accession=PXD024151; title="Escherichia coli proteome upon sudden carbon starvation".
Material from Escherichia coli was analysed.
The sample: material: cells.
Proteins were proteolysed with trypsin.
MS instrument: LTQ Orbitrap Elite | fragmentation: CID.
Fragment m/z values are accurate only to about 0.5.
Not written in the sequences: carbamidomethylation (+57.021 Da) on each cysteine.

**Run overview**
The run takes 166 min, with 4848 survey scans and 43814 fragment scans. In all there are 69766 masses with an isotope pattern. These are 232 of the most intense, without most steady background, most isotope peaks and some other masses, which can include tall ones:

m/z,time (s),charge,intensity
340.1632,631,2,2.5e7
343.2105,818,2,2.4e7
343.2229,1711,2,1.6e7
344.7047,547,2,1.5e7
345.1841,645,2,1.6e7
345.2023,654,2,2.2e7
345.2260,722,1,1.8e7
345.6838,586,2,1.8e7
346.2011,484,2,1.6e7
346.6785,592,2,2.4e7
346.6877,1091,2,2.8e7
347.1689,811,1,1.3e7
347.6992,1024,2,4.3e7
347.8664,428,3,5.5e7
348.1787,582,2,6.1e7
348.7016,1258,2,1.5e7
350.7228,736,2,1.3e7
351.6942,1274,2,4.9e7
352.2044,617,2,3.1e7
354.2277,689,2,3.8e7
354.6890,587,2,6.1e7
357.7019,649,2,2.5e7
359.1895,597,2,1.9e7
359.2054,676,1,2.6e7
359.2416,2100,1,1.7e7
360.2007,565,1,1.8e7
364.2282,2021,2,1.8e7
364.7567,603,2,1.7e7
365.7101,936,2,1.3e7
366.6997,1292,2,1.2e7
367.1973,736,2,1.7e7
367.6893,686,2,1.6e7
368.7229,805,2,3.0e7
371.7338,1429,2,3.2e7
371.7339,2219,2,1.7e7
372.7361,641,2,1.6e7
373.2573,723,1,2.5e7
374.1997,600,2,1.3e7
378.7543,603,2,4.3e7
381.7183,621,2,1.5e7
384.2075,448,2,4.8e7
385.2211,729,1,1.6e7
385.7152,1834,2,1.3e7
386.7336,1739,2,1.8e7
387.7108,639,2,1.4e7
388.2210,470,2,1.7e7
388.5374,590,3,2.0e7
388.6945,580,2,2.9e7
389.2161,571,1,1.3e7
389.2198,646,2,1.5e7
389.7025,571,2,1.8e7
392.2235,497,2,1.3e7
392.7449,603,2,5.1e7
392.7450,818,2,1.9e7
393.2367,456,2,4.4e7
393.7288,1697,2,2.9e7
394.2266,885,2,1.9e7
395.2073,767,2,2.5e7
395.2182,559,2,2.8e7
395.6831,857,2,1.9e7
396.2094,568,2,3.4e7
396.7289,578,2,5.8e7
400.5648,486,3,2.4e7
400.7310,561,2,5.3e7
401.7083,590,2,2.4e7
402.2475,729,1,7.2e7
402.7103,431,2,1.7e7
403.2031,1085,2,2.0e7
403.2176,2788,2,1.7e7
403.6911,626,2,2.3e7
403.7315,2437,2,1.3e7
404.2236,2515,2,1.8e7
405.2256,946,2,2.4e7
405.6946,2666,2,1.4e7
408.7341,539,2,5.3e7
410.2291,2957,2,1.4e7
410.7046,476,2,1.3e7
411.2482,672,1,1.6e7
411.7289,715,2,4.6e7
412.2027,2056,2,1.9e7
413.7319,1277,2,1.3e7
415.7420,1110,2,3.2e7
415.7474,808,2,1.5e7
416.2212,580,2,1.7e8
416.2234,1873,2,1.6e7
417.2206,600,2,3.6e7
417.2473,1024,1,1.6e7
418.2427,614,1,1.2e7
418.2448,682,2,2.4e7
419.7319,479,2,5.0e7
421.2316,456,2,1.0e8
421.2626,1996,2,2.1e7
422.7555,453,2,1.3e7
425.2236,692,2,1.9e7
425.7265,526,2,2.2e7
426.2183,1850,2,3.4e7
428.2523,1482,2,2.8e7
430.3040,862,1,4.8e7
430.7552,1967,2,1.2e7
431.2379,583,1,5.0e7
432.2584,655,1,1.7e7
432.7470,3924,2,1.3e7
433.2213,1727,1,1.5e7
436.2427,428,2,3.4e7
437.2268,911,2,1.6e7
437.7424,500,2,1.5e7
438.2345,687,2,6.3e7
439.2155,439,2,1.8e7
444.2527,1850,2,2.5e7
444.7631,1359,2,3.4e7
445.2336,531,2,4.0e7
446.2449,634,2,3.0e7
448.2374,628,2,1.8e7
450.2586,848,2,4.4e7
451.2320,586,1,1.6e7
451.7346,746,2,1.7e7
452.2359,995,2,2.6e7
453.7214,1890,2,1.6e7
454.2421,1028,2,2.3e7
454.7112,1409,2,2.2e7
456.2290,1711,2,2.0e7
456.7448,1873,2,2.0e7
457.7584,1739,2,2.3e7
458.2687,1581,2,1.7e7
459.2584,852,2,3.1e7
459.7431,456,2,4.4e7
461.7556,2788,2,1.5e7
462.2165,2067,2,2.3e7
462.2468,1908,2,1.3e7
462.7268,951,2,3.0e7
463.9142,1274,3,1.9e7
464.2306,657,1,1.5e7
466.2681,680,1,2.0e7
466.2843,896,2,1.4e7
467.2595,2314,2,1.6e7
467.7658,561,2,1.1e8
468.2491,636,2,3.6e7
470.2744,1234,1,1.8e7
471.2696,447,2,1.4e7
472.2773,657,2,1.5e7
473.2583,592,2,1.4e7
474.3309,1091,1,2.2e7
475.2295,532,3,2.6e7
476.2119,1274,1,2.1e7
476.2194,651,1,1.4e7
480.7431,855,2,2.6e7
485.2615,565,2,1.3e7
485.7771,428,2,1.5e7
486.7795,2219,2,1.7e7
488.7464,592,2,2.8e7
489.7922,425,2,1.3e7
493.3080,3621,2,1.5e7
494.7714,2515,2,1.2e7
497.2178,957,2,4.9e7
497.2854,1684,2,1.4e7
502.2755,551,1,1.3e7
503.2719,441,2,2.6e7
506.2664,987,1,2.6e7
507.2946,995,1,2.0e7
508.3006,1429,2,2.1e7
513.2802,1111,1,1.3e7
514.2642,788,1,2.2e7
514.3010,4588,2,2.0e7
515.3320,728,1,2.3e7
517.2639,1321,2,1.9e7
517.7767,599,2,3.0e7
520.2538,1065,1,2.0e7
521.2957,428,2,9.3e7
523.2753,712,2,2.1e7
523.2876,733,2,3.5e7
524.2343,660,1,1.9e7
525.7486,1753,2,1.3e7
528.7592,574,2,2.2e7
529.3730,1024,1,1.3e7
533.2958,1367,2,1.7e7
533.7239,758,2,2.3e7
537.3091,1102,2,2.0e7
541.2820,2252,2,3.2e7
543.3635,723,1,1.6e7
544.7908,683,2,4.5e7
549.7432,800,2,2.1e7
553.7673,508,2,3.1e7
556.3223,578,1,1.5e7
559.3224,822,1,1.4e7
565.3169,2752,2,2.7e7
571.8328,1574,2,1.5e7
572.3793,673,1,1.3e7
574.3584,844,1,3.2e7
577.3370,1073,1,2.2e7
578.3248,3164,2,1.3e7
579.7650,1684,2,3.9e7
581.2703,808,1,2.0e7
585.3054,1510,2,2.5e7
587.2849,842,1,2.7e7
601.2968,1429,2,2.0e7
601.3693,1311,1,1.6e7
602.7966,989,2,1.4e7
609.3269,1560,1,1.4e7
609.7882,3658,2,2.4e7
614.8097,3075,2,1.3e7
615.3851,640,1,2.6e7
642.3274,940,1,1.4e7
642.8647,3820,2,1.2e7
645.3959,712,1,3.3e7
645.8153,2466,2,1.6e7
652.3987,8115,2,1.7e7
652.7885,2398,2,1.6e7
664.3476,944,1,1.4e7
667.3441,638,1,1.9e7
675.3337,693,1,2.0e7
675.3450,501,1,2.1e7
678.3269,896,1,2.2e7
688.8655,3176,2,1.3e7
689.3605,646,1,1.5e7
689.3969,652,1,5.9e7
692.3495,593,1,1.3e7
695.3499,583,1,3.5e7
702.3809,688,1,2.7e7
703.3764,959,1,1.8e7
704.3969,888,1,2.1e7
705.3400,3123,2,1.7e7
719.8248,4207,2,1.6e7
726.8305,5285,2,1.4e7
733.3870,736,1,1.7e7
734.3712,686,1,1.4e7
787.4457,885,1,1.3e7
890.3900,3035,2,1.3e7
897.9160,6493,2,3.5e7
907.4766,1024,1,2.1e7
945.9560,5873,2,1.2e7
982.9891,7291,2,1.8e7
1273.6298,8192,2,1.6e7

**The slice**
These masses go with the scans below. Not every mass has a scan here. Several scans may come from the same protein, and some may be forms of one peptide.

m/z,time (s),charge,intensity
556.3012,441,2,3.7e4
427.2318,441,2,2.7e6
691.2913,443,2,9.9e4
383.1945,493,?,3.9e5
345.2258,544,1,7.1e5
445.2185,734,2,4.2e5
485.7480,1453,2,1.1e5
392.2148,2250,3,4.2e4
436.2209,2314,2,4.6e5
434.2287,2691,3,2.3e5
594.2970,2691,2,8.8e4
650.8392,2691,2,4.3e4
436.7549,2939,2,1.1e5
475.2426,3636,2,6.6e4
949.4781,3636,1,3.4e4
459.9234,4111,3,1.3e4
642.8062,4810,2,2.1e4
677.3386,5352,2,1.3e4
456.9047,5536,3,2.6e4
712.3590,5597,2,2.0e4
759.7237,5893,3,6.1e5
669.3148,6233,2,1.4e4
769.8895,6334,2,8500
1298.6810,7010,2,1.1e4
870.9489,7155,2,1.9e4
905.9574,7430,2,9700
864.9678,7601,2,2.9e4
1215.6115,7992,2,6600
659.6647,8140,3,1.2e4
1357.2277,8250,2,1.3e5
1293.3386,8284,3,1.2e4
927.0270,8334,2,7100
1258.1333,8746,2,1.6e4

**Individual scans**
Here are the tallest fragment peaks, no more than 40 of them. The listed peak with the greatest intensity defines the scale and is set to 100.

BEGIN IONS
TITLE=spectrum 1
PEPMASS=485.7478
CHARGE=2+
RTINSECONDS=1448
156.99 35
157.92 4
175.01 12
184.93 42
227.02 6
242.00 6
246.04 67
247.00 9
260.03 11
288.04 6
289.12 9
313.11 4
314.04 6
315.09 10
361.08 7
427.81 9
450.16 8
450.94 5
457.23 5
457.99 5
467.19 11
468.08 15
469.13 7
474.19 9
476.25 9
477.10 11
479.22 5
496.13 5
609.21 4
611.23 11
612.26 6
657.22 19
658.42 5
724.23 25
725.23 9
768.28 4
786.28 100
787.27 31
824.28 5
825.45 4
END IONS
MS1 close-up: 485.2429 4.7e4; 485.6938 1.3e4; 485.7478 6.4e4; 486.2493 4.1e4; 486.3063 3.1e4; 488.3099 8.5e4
Proposed sequence: ALEN(-17.03)GEQVK, toss-up; or ALENGEQ(-17.03)VK, long shot
The peaks do not settle the modification site.
Protein: Integration host factor subunit alpha (ihfA, P0A6X9), if the peptide is right
Fragment ions, taking the likeliest candidate: y_2 +VK 246.04 | y_6 657.22 | y_7 +E 786.28 | b_2 +AL 184.93 | b_3 +E 314.04 | b_5 +N(-17.03)G 468.08 | b_7 +EQ 725.23 | b_8 +V 824.28 | y_7-H2O 768.28 | a_2 156.99 | y_8++ or b_5-H2O 450.16 | y_6 isotope 658.42 | y_7 isotope 787.27

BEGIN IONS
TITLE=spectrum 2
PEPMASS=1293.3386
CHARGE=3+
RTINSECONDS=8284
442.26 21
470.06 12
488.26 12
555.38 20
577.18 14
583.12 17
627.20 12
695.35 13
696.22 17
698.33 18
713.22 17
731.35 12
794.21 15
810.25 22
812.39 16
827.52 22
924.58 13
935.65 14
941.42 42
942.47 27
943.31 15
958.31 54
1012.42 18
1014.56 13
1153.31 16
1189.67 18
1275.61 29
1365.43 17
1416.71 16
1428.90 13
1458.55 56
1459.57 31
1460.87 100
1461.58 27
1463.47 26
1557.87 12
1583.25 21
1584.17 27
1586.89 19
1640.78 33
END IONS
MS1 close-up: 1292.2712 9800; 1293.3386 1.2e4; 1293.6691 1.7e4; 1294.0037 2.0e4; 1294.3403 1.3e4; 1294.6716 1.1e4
Proposed sequence: SGDNIILNMPNNVTFDSSSATLKPAGANTLTGVAM(+15.99)VLK, toss-up
Protein: Probable lipoprotein YiaD (yiaD, P37665), if the peptide is right
Fragment ions: y_5 577.18 | y_15 1458.55 | y_16 +K 1586.89 | y_29++ 1460.87 | y_31++ +NM 1583.25 | b_7 713.22 | b_9 +NM 958.31 | y_4-H2O 488.26 | y_21-H2O++ 1014.56 | b_5-NH3 470.06 | b_6-NH3 583.12 | b_7-H2O 695.35 | b_7-NH3 696.22 | b_8-NH3 810.25 | b_13-NH3 1365.43 | y_15 isotope 1459.57

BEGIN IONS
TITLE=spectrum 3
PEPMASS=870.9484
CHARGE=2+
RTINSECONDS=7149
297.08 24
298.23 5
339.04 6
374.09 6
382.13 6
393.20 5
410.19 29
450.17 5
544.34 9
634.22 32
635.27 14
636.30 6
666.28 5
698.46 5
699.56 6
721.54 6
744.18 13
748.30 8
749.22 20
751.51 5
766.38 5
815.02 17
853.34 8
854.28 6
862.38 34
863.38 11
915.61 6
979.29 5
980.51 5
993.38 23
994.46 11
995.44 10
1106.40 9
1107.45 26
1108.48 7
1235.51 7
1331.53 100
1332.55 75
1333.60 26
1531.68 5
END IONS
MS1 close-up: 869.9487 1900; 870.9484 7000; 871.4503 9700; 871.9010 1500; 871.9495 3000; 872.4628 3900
Proposed sequence: IPAQPQLMLDMEQAR, near certain
Protein: Thiosulfate sulfurtransferase YnjE (ynjE, P78067)
Fragment ions: y_3 +QAR 374.09 | y_5 +ME 634.22 | y_6 +D 749.22 | y_8 +ML 993.38 | y_9 +L 1106.40 | y_11 +PQ 1331.53 | y_11++ 666.28 | b_4 410.19 | b_6 +PQ 635.27 | b_7 +L 748.30 | b_10 +MLD 1107.45 | b_4-NH3 393.20 | a_4 382.13 | b_6 isotope 636.30 | y_8 isotope 994.46 | b_10 isotope 1108.48 | y_11 isotope 1332.55

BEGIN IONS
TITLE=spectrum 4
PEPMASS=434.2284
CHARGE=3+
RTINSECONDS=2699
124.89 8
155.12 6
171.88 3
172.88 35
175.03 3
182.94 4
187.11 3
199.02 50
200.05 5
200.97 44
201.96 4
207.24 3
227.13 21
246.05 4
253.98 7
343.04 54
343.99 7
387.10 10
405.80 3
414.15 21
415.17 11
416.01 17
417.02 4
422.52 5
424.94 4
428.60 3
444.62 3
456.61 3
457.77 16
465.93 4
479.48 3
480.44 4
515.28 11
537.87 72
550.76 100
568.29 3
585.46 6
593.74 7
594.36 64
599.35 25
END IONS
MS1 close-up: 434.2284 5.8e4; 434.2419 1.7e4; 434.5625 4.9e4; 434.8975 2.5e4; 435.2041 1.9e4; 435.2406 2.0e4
Proposed sequence: LSADKEGWAPAR, near certain
Protein: tRNA uridine 5-carboxymethylaminomethyl modification enzyme MnmG (mnmG, P0A6U3)
Fragment ions: y_1 +R 175.03 | y_2 +A 246.05 | y_3 +P 343.04 | y_4 +A 414.15 | y_8++ 457.77 | y_10++ +AD 550.76 | y_11++ +S 594.36 | b_2 +LS 200.97 | b_4 +AD 387.10 | a_2 172.88 | b_5 or y_9++ 515.28

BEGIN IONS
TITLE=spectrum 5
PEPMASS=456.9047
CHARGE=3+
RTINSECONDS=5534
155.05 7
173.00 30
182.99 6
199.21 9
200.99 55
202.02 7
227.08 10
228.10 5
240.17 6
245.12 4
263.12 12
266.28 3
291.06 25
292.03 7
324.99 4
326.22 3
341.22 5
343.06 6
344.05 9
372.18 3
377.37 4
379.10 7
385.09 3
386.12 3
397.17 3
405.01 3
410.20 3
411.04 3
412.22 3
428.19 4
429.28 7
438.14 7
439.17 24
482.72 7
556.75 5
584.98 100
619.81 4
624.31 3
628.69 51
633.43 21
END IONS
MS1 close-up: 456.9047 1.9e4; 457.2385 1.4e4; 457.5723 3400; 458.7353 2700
Proposed sequence: LSGFGNFDLRDK, near certain
Protein: Integration host factor subunit alpha (ihfA, P0A6X9)
Fragment ions: y_6++ 397.17 | y_8++ +GN 482.72 | y_10++ +GF 584.98 | y_11++ +S 628.69 | b_2 +LS 200.99 | b_3-H2O 240.17 | a_2 173.00

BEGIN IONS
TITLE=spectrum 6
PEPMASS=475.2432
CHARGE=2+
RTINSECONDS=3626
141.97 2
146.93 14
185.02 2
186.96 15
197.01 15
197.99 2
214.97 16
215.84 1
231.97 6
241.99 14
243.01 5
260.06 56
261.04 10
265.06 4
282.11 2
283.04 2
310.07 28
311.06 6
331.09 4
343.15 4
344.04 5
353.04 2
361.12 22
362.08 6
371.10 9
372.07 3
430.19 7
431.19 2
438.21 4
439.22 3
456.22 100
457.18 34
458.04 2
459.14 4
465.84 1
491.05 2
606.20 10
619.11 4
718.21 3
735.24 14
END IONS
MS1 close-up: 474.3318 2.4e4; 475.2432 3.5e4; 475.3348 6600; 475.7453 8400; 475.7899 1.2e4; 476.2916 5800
Proposed sequence: DVEFQVGR, near certain
Protein: DNA ligase (ligA, P15042)
Fragment ions: y_2 +GR 231.97 | y_3 +V 331.09 | y_4 +Q 459.14 | y_5 +F 606.20 | y_6 +E 735.24 | b_2 +DV 214.97 | b_3 +E 344.04 | b_4 +F 491.05 | b_5 +Q 619.11 | b_2-H2O 197.01 | a_2 186.96

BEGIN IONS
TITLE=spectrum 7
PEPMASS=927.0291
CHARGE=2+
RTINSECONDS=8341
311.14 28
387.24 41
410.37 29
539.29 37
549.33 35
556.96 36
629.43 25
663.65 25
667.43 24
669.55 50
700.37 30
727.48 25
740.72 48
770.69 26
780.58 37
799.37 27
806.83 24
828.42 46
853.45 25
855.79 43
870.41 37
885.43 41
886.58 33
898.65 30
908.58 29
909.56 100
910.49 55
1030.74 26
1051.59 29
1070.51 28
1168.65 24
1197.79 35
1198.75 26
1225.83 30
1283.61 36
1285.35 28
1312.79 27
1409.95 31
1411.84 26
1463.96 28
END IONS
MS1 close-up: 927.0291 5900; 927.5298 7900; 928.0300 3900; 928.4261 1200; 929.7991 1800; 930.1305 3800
Proposed sequence: unknown

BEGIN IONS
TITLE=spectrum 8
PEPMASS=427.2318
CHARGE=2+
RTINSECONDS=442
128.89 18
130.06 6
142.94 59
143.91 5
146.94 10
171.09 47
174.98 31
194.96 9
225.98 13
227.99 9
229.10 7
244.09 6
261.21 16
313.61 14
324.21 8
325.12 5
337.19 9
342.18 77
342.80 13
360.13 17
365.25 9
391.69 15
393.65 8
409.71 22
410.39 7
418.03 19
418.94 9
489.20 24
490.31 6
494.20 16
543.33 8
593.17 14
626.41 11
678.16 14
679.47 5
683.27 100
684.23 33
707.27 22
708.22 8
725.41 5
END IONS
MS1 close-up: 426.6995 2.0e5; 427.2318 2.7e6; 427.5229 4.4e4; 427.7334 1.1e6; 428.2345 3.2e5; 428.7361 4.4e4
Proposed sequence: AVGHEVNK, near certain
Protein: Signal recognition particle protein (ffh, P0AGD9)
Fragment ions: y_1 +K 146.94 | y_2 +N 261.21 | y_3 +V 360.13 | y_4 +E 489.20 | y_5 +H 626.41 | y_5++ 313.61 | y_6 +G 683.27 | y_7++ +V 391.69 | b_2 +AV 171.09 | b_3 +G 227.99 | b_4 +H 365.25 | b_5 +E 494.20 | b_6 +V 593.17 | b_7 +N 707.27 | y_1-H2O 128.89 | y_2-NH3 244.09 | a_2 142.94 | y_3-H2O or y_6++ 342.18 | precursor-H2O++ 418.03 | y_4 isotope 490.31 | y_6 isotope 684.23 | b_7 isotope 708.22

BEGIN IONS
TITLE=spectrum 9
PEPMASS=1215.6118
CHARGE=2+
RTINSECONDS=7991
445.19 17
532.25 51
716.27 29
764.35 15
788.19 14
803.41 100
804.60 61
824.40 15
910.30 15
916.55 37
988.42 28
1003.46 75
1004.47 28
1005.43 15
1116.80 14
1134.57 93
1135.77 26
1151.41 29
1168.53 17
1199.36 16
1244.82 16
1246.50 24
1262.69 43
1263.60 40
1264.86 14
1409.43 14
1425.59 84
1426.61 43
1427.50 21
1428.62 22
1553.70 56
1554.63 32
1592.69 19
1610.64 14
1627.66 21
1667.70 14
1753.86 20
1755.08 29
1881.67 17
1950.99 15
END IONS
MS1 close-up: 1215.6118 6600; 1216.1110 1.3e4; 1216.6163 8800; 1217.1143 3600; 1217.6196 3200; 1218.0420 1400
Proposed sequence: TQFADNSLQYQMSLSALSGQIK, near certain
Protein: Flagellar basal body rod protein FlgB (flgB, P0ABW9)
Fragment ions: y_4 445.19 | y_5 +S 532.25 | y_7 +AL 716.27 | y_8 +S 803.41 | y_9 +L 916.55 | y_10 +S 1003.46 | y_11 +M 1134.57 | y_12 +Q 1262.69 | y_13 +Y 1425.59 | y_14 +Q 1553.70 | y_16 +SL 1753.86 | b_7 764.35 | b_9 +LQ 1005.43 | b_10 +Y 1168.53 | b_14 1627.66 | b_9-NH3 988.42 | b_10-NH3 1151.41 | b_14-NH3 1610.64 | y_8 isotope 804.60 | y_10 isotope 1004.47 | y_12 isotope 1263.60 | y_13 isotope 1426.61 | y_14 isotope 1554.63

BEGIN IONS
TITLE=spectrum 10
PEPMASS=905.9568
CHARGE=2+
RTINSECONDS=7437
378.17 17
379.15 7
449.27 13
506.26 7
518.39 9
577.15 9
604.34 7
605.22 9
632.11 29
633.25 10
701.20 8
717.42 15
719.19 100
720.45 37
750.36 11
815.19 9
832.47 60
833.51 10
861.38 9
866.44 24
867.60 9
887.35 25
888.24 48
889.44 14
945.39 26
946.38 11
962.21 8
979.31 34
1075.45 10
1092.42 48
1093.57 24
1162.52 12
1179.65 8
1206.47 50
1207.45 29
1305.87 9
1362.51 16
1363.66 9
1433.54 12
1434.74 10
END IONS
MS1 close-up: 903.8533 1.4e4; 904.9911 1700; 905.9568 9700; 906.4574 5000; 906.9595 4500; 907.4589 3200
Proposed sequence: DYVAGVNFLLSNQQDK, near certain
Protein: Lipopolysaccharide assembly protein B (lapB, P0AB60)
Fragment ions: y_5 632.11 | y_7 +LS 832.47 | y_8 +L 945.39 | y_9 +F 1092.42 | y_10 +N 1206.47 | y_12 +GV 1362.51 | y_13 +A 1433.54 | y_13++ 717.42 | b_3 +DYV 378.17 | b_4 +A 449.27 | b_5 +G 506.26 | b_6 +V 605.22 | b_8 +NF 866.44 | b_9 +L 979.31 | b_11 +LS 1179.65 | y_7-NH3 815.19 | b_9-NH3 962.21 | b_11-NH3 1162.52 | a_6 577.15 | y_6 or b_7 719.19 | b_10-NH3 or y_9-NH3 1075.45 | y_5 isotope 633.25 | y_7 isotope 833.51 | b_8 isotope 867.60 | y_8 isotope 946.38 | y_9 isotope 1093.57 | y_10 isotope 1207.45 | y_12 isotope 1363.66

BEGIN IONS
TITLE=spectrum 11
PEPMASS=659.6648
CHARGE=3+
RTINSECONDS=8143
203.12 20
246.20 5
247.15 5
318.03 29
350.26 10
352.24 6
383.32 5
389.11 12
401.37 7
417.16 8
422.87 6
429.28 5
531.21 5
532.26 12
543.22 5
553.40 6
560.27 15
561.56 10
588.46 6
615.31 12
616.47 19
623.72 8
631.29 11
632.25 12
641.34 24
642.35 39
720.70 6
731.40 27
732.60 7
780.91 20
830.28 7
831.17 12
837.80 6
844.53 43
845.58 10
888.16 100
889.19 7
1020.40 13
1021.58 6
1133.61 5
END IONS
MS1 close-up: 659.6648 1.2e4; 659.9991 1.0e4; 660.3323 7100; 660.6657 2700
Proposed sequence: AMDVDGMGDKIIDQLVEK, near certain
Protein: DNA ligase (ligA, P15042)
Fragment ions: y_5 616.47 | y_6 +D 731.40 | y_7 +I 844.53 | y_7++ 422.87 | y_9++ +KI 543.22 | y_14++ 780.91 | y_16++ +DV 888.16 | b_2 +AM 203.12 | b_3 +D 318.03 | b_4 +V 417.16 | b_5 +D 532.26 | b_10 1020.40 | b_11 +I 1133.61 | b_12++ +I 623.72 | a_4 or b_8++ 389.11 | y_7 isotope 845.58 | b_10 isotope 1021.58

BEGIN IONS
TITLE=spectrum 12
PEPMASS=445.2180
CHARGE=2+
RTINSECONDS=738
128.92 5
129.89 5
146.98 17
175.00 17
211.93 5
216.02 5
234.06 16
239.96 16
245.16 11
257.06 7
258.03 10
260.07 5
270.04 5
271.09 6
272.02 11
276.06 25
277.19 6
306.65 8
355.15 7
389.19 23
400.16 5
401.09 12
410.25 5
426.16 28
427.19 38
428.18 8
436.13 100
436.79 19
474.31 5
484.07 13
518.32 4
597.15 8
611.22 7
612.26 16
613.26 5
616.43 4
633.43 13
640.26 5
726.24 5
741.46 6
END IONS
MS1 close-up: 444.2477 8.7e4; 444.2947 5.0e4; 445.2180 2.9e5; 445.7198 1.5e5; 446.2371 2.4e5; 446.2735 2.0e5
Proposed sequence: QQDEIEK, near certain
Protein: tRNA uridine 5-carboxymethylaminomethyl modification enzyme MnmG (mnmG, P0A6U3)
Fragment ions: y_1 +K 146.98 | y_2 +E 276.06 | y_3 +I 389.19 | y_4 +E 518.32 | y_5 +D 633.43 | b_2 +QQ 257.06 | y_2-H2O 258.03 | b_2-NH3 239.96 | b_3-NH3 355.15 | b_4-NH3 484.07 | b_5-NH3 597.15 | b_6-NH3 726.24 | precursor-H2O++ 436.13

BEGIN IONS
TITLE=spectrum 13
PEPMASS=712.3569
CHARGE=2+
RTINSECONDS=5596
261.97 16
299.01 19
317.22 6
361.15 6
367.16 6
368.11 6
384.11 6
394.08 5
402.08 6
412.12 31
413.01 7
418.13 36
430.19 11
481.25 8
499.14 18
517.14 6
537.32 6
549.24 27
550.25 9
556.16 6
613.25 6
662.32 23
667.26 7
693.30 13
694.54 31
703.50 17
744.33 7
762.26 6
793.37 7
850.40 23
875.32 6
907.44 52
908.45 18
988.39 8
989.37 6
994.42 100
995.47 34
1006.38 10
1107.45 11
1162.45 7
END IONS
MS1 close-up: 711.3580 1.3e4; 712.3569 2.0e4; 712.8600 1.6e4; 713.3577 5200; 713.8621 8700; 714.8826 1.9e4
Proposed sequence: SGATISGGMLMGVSR, near certain
Protein: Undecaprenyl-diphosphatase (uppP, P60933)
Fragment ions: y_2 +SR 261.97 | y_3 +V 361.15 | y_4 +G 418.13 | y_5 +M 549.24 | y_6 +L 662.32 | y_7 +M 793.37 | y_8 +G 850.40 | y_9 +G 907.44 | y_10 +S 994.42 | y_11 +I 1107.45 | b_4 317.22 | b_5 +I 430.19 | b_6 +S 517.14 | b_9 +GGM 762.26 | b_10 +L 875.32 | b_11 +M 1006.38 | b_13 +GV 1162.45 | b_4-H2O 299.01 | b_5-H2O 412.12 | b_6-H2O 499.14 | b_7-H2O 556.16 | b_8-H2O 613.25 | b_9-H2O 744.33 | b_11-H2O 988.39 | a_5 402.08 | precursor-H2O++ 703.50 | b_5-H2O isotope 413.01 | y_5 isotope 550.25 | y_9 isotope 908.45 | b_11-H2O isotope 989.37 | y_10 isotope 995.47

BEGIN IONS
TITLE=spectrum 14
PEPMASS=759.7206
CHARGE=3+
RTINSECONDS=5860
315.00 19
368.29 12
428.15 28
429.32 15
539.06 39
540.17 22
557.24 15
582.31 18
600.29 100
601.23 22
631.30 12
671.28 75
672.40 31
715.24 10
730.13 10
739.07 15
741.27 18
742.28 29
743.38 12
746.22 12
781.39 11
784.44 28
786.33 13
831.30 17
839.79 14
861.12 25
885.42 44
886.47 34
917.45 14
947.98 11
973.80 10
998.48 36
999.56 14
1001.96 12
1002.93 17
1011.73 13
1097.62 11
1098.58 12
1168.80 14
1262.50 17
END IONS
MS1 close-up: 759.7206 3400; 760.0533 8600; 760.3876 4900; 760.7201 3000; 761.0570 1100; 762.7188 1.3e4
Proposed sequence: QQQGDCPTGHAVITLAGDLPAK, near certain
Protein: O-acetyl-ADP-ribose deacetylase (ymdB, P0A8D8)
Fragment ions: y_3 +PAK 315.00 | y_4 +L 428.15 | y_6 +GD 600.29 | y_7 +A 671.28 | y_8 +L 784.44 | y_9 +T 885.42 | y_10 +I 998.48 | y_11 +V 1097.62 | y_16++ 781.39 | y_17++ +C 861.12 | b_5 557.24 | b_16++ 839.79 | y_20-H2O++ 1001.96 | b_5-H2O 539.06 | b_12-H2O++ 631.30 | y_6 isotope 601.23 | y_7 isotope 672.40 | y_10 isotope 999.56

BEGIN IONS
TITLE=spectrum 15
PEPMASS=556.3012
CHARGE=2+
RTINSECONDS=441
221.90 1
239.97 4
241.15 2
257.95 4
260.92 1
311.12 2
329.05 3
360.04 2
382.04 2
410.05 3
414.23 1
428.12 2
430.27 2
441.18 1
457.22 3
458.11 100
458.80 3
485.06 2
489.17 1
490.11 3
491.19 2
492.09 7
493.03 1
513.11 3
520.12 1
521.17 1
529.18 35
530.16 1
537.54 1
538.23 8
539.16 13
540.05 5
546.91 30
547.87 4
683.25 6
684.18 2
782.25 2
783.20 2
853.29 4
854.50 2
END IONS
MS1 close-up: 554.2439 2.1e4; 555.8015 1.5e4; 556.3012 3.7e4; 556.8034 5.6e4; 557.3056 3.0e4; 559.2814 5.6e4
Proposed sequence: EKAVGHEVNK with an M+1 precursor, near certain
Protein: Signal recognition particle protein (ffh, P0AGD9)
Fragment ions: y_3 +VNK 360.04 | y_4 +E 489.17 | y_6 +GH 683.25 | y_8 +AV 853.29 | b_2 +EK 257.95 | b_3 +A 329.05 | b_4 +V 428.12 | b_2-H2O 239.97 | b_3-H2O 311.12 | b_4-H2O 410.05 | a_5 457.22 | precursor-H2O++ 546.91 | y_6 isotope 684.18

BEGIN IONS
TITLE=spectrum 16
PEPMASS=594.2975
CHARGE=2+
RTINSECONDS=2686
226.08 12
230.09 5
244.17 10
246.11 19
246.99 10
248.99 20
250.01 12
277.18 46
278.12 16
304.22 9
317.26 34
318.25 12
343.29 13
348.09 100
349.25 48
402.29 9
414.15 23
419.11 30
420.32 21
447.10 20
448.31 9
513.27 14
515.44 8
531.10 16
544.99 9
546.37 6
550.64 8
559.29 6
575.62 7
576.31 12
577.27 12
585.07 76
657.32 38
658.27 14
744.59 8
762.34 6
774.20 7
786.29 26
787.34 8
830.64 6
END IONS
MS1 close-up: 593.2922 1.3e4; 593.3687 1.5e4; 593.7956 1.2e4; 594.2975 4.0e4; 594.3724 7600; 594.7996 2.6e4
Against scan 4, the neutral mass is about 113.08 Da lighter. The two peak together, so the shorter may have broken off the longer in the ion source. Shared peaks include scan 4's y_2, y_3, y_4 and y_10++.
Proposed sequence: SADKEGWAPAR, near certain
Protein: tRNA uridine 5-carboxymethylaminomethyl modification enzyme MnmG (mnmG, P0A6U3)
Fragment ions: y_2 +AR 246.11 | y_3 +P 343.29 | y_4 +A 414.15 | y_6 +GW 657.32 | y_7 +E 786.29 | y_9++ +DK 515.44 | y_10++ +A 550.64 | b_5 531.10 | b_7 +GW 774.20 | precursor-H2O++ 585.07 | y_6 isotope 658.27 | y_7 isotope 787.34

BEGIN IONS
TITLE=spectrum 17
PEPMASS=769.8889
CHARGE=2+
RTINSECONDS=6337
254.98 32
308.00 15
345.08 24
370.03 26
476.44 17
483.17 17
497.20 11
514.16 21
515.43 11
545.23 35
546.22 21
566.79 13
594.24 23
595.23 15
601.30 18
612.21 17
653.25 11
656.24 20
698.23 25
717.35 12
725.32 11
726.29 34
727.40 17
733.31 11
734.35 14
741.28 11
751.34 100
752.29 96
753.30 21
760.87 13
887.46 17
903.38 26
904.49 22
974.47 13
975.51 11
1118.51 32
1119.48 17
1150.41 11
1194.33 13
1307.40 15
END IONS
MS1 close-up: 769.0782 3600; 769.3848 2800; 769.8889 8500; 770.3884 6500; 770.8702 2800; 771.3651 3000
Proposed sequence: SGYISQGEQLMIGR, near certain
Protein: Transcriptional regulator LsrR (lsrR, P76141)
Fragment ions: y_3 +IGR 345.08 | y_4 +M 476.44 | y_6 +QL 717.35 | y_8 +GE 903.38 | y_10 +SQ 1118.51 | y_13++ +GYI 726.29 | b_3 +SGY 308.00 | b_11 1194.33 | b_12 +I 1307.40 | precursor-H2O++ 760.87 | y_10 isotope 1119.48

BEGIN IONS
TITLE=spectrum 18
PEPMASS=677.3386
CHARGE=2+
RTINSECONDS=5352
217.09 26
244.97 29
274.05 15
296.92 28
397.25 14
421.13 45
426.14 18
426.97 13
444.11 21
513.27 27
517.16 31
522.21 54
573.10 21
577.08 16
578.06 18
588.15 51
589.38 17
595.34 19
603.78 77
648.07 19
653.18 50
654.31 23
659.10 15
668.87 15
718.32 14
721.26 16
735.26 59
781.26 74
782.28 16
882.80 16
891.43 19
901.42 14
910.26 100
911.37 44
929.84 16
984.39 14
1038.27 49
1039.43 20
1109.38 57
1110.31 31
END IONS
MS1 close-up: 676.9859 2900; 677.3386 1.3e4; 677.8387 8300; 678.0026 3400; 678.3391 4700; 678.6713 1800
Proposed sequence: FPAQEQMTFVR, near certain
Protein: DNA ligase (ligA, P15042)
Fragment ions: y_2 +VR 274.05 | y_3 +F 421.13 | y_4 +T 522.21 | y_5 +M 653.18 | y_6 +Q 781.26 | y_7 +E 910.26 | y_8 +Q 1038.27 | y_9 +A 1109.38 | y_10++ +P 603.78 | b_2 +FP 244.97 | b_4 +AQ 444.11 | b_5 +E 573.10 | b_4-H2O 426.14 | a_2 217.09 | y_5 isotope 654.31 | y_6 isotope 782.28 | y_7 isotope 911.37 | y_8 isotope 1039.43 | y_9 isotope 1110.31

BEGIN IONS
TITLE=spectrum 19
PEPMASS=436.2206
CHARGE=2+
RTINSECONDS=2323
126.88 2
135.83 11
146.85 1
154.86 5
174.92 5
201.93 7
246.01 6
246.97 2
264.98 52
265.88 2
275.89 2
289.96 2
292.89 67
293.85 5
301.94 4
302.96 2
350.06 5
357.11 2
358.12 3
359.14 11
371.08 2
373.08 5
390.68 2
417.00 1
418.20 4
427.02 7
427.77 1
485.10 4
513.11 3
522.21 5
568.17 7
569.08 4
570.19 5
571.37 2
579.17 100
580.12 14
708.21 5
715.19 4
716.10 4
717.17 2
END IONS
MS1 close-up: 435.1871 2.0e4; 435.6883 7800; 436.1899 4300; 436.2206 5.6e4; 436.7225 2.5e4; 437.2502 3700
Proposed sequence: YEGYIAR, near certain
Protein: tRNA uridine 5-carboxymethylaminomethyl modification enzyme MnmG (mnmG, P0A6U3)
Fragment ions: y_1 +R 174.92 | y_2 +A 246.01 | y_3 +I 359.14 | y_4 +Y 522.21 | y_5 +G 579.17 | y_6 +E 708.21 | b_2 +YE 292.89 | b_3 +G 350.06 | b_4 +Y 513.11 | a_2 264.98 | a_4 485.10 | y_5 isotope 580.12

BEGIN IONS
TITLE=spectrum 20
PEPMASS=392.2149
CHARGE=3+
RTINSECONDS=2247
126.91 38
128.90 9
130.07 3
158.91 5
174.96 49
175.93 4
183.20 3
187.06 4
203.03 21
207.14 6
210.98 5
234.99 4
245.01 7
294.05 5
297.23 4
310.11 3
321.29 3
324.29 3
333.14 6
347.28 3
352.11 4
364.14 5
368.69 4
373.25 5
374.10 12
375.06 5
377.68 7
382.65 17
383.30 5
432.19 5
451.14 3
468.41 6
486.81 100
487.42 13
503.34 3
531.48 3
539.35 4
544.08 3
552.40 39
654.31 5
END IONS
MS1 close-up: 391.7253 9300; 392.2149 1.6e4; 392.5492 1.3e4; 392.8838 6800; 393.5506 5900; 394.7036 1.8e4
Proposed sequence: AMNNLKDGLAK, very likely
Protein: 23S rRNA 5-hydroxycytidine C2501 synthase (rlhA, P76104)
Fragment ions: y_5 503.34 | y_9++ 486.81 | y_10++ +M 552.40 | b_2 +AM 203.03 | y_1-H2O 128.90 | a_2 174.96

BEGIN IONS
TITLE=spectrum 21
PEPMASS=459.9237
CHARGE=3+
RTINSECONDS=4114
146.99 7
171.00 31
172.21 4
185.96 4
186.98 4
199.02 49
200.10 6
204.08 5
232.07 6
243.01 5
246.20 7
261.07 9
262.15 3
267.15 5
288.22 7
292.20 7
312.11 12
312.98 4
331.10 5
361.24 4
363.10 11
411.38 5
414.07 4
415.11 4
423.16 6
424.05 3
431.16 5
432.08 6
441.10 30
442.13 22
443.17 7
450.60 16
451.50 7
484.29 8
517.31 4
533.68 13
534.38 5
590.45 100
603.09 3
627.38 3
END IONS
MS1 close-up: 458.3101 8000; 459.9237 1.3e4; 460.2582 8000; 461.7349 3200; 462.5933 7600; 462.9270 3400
Proposed sequence: VVLVSDRFTGER, near certain
Protein: DNA-binding transcriptional regulator BolA (bolA, P0ABE2)
Fragment ions: y_3 +GER 361.24 | y_7++ 441.10 | y_8++ +S 484.29 | y_9++ +V 533.68 | y_10++ +L 590.45 | b_2 +VV 199.02 | b_3 +L 312.11 | a_2 171.00

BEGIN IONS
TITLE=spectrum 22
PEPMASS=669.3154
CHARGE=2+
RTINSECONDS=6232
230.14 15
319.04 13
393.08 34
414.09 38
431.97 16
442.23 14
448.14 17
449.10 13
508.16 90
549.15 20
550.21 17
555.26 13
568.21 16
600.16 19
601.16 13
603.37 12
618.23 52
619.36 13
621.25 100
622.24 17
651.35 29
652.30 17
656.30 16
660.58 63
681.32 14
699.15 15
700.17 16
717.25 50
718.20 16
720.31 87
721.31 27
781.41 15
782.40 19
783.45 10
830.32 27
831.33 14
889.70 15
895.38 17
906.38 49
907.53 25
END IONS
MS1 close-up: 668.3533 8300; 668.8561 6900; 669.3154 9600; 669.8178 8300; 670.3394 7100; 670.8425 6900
Proposed sequence: SDTQWVIDSMR, near certain
Protein: Galactose/methyl galactoside import ATP-binding protein MglA (mglA, P0AAG8)
Fragment ions: y_3 +SMR 393.08 | y_4 +D 508.16 | y_5 +I 621.25 | y_6 +V 720.31 | y_7 +W 906.38 | y_9++ +TQ 568.21 | b_4 431.97 | b_5 +W 618.23 | b_6 +V 717.25 | b_7 +I 830.32 | b_4-H2O 414.09 | b_5-H2O 600.16 | b_6-H2O 699.15 | b_6-NH3 700.17 | precursor-H2O++ 660.58 | b_5 isotope 619.36 | y_5 isotope 622.24 | b_6 isotope 718.20 | y_6 isotope 721.31 | b_7 isotope 831.33 | y_7 isotope 907.53

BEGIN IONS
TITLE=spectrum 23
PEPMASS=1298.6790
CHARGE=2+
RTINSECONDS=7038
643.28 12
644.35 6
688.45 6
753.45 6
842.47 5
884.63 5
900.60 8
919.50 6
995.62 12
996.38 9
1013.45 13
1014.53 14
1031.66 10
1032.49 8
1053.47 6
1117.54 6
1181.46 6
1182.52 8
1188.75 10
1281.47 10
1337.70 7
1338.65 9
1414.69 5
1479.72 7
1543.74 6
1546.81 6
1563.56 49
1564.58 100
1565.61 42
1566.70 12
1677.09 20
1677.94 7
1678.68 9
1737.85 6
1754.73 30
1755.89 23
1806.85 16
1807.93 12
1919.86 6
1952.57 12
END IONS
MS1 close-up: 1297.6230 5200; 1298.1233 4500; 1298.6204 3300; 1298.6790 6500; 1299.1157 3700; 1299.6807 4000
Proposed sequence: VNTIEERPGGAANVAMNIASLGANAR, very likely
Protein: Bifunctional protein HldE (hldE, Q7AAQ7)
Fragment ions: y_7 688.45 | y_11 1117.54 | y_12 +A 1188.75 | y_16 1543.74 | y_19 +PGG 1754.73 | b_7 842.47 | b_10 +PGG 1053.47 | b_15 1479.72 | b_18++ +MNI 919.50 | y_19-NH3 1737.85 | y_19 isotope 1755.89

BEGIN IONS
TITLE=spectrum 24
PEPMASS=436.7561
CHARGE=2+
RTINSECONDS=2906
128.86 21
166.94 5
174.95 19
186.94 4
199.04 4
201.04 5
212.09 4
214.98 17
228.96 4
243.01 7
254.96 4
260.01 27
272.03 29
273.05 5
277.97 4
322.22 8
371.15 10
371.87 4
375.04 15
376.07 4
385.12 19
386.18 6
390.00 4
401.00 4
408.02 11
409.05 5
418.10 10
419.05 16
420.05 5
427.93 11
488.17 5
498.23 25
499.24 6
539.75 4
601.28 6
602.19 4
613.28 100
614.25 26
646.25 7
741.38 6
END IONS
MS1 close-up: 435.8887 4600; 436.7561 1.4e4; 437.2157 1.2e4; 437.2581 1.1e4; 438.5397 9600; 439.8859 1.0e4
Proposed sequence: MKDLIPR, near certain
Protein: Elongation factor 4 (lepA, P60787)
Fragment ions: y_1 +R 174.95 | y_2 +P 272.03 | y_3 +I 385.12 | y_4 +L 498.23 | y_5 +D 613.28 | y_6 +K 741.38 | y_6++ 371.15 | b_2 +MK 260.01 | b_3 +D 375.04 | b_4 +L 488.17 | b_5 +I 601.28 | y_2-NH3 254.96 | b_2-NH3 243.01 | precursor-H2O++ 427.93 | b_3 isotope 376.07 | y_3 isotope 386.18 | y_4 isotope 499.24 | y_5 isotope 614.25

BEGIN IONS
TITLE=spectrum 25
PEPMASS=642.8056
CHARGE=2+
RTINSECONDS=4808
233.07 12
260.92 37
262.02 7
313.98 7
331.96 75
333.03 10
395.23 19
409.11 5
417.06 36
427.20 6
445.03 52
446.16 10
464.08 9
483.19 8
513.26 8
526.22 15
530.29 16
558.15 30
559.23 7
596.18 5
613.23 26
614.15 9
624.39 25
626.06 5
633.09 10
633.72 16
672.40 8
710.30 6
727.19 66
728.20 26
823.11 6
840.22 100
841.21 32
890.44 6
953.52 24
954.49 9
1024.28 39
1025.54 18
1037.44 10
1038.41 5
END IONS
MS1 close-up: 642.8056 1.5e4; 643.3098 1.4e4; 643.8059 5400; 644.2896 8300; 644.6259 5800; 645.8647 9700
Proposed sequence: MEAIINSMTM(+15.99)K, very likely
Protein: Signal recognition particle protein (ffh, P0AGD9)
Fragment ions: y_3 +TM(+15.99)K 395.23 | y_4 +M 526.22 | y_5 +S 613.23 | y_6 +N 727.19 | y_7 +I 840.22 | y_8 +I 953.52 | y_9 +A 1024.28 | b_2 +ME 260.92 | b_3 +A 331.96 | b_4 +I 445.03 | b_5 +I 558.15 | b_6 +N 672.40 | b_8 +SM 890.44 | y_5-NH3 596.18 | y_6-NH3 710.30 | b_3-H2O 313.98 | b_4-H2O 427.20 | a_2 233.07 | a_4 417.06 | precursor-H2O++ 633.72 | b_4 isotope 446.16 | b_5 isotope 559.23 | y_5 isotope 614.15 | y_6 isotope 728.20 | y_7 isotope 841.21 | y_8 isotope 954.49

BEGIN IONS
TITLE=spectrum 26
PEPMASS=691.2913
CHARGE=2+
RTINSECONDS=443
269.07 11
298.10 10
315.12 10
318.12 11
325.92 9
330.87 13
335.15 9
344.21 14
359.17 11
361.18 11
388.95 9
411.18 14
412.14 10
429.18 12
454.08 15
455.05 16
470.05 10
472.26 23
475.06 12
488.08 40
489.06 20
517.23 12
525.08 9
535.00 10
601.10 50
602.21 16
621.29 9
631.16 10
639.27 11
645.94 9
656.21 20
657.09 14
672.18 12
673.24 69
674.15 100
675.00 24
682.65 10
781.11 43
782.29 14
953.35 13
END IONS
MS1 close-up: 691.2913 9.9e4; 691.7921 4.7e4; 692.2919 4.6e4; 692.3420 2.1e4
Proposed sequence: SANRGDCSQACR, very likely
Protein: 23S rRNA 5-hydroxycytidine C2501 synthase (rlhA, P76104)
Fragment ions: y_2 +CR 335.15 | y_5 +SQA 621.29 | y_6 +C 781.11 | y_8 +GD 953.35 | b_4 429.18 | b_6 +GD 601.10 | y_2-NH3 318.12 | y_4-NH3 517.23 | b_4-H2O 411.18 | b_6 isotope 602.21 | y_6 isotope 782.29

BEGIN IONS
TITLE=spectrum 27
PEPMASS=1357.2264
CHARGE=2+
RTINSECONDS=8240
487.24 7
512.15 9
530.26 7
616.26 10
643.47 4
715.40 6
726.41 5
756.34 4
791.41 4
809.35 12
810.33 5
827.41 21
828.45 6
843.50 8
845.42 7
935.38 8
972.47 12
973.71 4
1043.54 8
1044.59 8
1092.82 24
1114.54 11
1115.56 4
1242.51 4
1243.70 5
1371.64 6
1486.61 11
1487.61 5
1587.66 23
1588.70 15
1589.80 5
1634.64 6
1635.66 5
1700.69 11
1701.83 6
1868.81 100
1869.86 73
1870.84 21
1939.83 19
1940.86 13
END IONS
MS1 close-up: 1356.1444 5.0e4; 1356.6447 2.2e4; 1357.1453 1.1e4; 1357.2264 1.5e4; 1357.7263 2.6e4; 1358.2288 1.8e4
Proposed sequence: LTTLTPFAPALTDEQAAEQVEIQVK, near certain
Protein: tRNA uridine 5-carboxymethylaminomethyl modification enzyme MnmG (mnmG, P0A6U3)
Fragment ions: y_4 487.24 | y_5 +E 616.26 | y_6 +V 715.40 | y_7 +Q 843.50 | y_8 +E 972.47 | y_9 +A 1043.54 | y_10 +A 1114.54 | y_11 +Q 1242.51 | y_12 +E 1371.64 | y_13 +D 1486.61 | y_14 +T 1587.66 | y_15 +L 1700.69 | y_17 +PA 1868.81 | y_17++ 935.38 | y_18 +A 1939.83 | y_20++ +PF 1092.82 | b_5 530.26 | b_8 +PFA 845.42 | b_5-H2O 512.15 | b_7-H2O 756.34 | b_8-H2O 827.41 | b_8-H2O isotope 828.45 | y_10 isotope 1115.56 | y_13 isotope 1487.61 | y_14 isotope 1588.70 | y_15 isotope 1701.83 | y_17 isotope 1869.86 | y_18 isotope 1940.86

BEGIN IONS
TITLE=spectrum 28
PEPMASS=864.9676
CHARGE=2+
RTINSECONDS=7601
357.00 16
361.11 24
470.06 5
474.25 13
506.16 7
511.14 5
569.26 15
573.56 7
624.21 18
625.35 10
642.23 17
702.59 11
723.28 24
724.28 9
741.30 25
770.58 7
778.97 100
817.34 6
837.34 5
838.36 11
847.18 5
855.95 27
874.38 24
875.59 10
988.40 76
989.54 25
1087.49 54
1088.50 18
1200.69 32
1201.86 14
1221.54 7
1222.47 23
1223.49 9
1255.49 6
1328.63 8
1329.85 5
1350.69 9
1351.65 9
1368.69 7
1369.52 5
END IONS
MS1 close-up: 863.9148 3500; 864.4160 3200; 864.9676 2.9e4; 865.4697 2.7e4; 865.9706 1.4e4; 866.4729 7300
Proposed sequence: ATPMQLVNGDEVLTLK, near certain
Protein: 23S rRNA 5-hydroxycytidine C2501 synthase (rlhA, P76104)
Fragment ions: y_3 +TLK 361.11 | y_4 +L 474.25 | y_7 +DEV 817.34 | y_8 +G 874.38 | y_9 +N 988.40 | y_10 +V 1087.49 | y_11 +L 1200.69 | y_12 +Q 1328.63 | y_14++ +PM 778.97 | b_6 642.23 | b_7 +V 741.30 | b_12 1255.49 | b_13 +L 1368.69 | b_5-H2O 511.14 | b_6-H2O 624.21 | b_7-H2O 723.28 | b_8-H2O 837.34 | b_8-NH3 838.36 | b_13-H2O 1350.69 | precursor-H2O++ 855.95 | y_9 isotope 989.54 | y_10 isotope 1088.50 | y_11 isotope 1201.86 | b_13-H2O isotope 1351.65 | b_13 isotope 1369.52

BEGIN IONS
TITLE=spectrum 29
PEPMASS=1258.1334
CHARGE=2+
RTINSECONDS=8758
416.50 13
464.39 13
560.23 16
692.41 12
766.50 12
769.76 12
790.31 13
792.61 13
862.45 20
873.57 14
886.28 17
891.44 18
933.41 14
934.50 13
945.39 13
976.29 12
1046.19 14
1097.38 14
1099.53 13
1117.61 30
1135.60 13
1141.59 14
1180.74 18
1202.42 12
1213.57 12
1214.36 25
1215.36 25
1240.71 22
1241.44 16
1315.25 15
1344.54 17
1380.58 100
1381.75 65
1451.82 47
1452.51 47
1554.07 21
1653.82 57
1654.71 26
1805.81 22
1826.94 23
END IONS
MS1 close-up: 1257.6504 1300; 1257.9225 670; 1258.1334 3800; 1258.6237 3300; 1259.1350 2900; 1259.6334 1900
Proposed sequence: EYDLDLITTAPTVVYEVETTSR, toss-up
Protein: Elongation factor 4 (lepA, P60787), if the peptide is right
Fragment ions: y_4 464.39 | y_6 +VE 692.41 | y_12 1380.58 | y_13 +A 1451.82 | y_15 +TT 1653.82 | b_7 862.45 | b_10 +TTA 1135.60 | b_8-H2O 945.39 | b_10-H2O 1117.61 | b_16-H2O 1805.81 | y_12 isotope 1381.75 | y_15 isotope 1654.71

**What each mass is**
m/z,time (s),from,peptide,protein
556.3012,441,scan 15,EKAVGHEVNK with an M+1 precursor,ffh
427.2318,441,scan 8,AVGHEVNK,ffh
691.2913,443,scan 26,SANRGDCSQACR,rlhA
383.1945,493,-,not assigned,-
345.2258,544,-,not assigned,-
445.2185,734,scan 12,QQDEIEK,mnmG
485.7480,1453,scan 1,ALEN(-17.03)GEQVK (only a guess),"ihfA, if the peptide is right"
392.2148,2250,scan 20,AMNNLKDGLAK,rlhA
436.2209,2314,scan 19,YEGYIAR,mnmG
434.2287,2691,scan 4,LSADKEGWAPAR,mnmG
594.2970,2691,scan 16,SADKEGWAPAR,mnmG
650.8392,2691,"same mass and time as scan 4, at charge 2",LSADKEGWAPAR,mnmG
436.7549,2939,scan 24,MKDLIPR,lepA
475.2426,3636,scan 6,DVEFQVGR,ligA
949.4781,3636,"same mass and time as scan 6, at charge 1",DVEFQVGR,ligA
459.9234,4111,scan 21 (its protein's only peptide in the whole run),VVLVSDRFTGER,bolA (rests on one peptide)
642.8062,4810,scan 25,MEAIINSMTM(+15.99)K,ffh
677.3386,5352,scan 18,FPAQEQMTFVR,ligA
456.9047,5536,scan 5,LSGFGNFDLRDK,ihfA
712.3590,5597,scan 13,SGATISGGMLMGVSR,uppP
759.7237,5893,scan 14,QQQGDCPTGHAVITLAGDLPAK,ymdB
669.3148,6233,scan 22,SDTQWVIDSMR,mglA
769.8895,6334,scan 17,SGYISQGEQLMIGR,lsrR
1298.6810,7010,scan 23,VNTIEERPGGAANVAMNIASLGANAR,hldE
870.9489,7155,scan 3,IPAQPQLMLDMEQAR,ynjE
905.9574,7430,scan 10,DYVAGVNFLLSNQQDK,lapB
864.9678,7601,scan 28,ATPMQLVNGDEVLTLK,rlhA
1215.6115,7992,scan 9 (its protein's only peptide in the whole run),TQFADNSLQYQMSLSALSGQIK,flgB (rests on one peptide)
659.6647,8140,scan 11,AMDVDGMGDKIIDQLVEK,ligA
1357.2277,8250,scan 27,LTTLTPFAPALTDEQAAEQVEIQVK,mnmG
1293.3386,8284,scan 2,SGDNIILNMPNNVTFDSSSATLKPAGANTLTGVAM(+15.99)VLK (uncertain),"yiaD, if the peptide is right"
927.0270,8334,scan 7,not assigned,-
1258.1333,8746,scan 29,EYDLDLITTAPTVVYEVETTSR (uncertain),"lepA, if the peptide is right"

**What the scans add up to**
- Scans 4, 12, 16, 19 and 27: 5 peptides of tRNA uridine 5-carboxymethylaminomethyl modification enzyme MnmG (mnmG, P0A6U3). These scans cover residues 394-405 and 523-561 of its 629 residues.
- Scans 6, 11 and 18: 3 peptides of DNA ligase (ligA, P15042). These scans cover residues 315-333 and 448-465 of its 671 residues.
- Scans 8, 15 and 25: 3 peptides of Signal recognition particle protein (ffh, P0AGD9). These scans cover residues 57-66 and 376-386 of its 453 residues.
- Scans 20, 26 and 28: 3 peptides of 23S rRNA 5-hydroxycytidine C2501 synthase (rlhA, P76104). These scans cover residues 186-197, 453-463 and 593-608 of its 653 residues.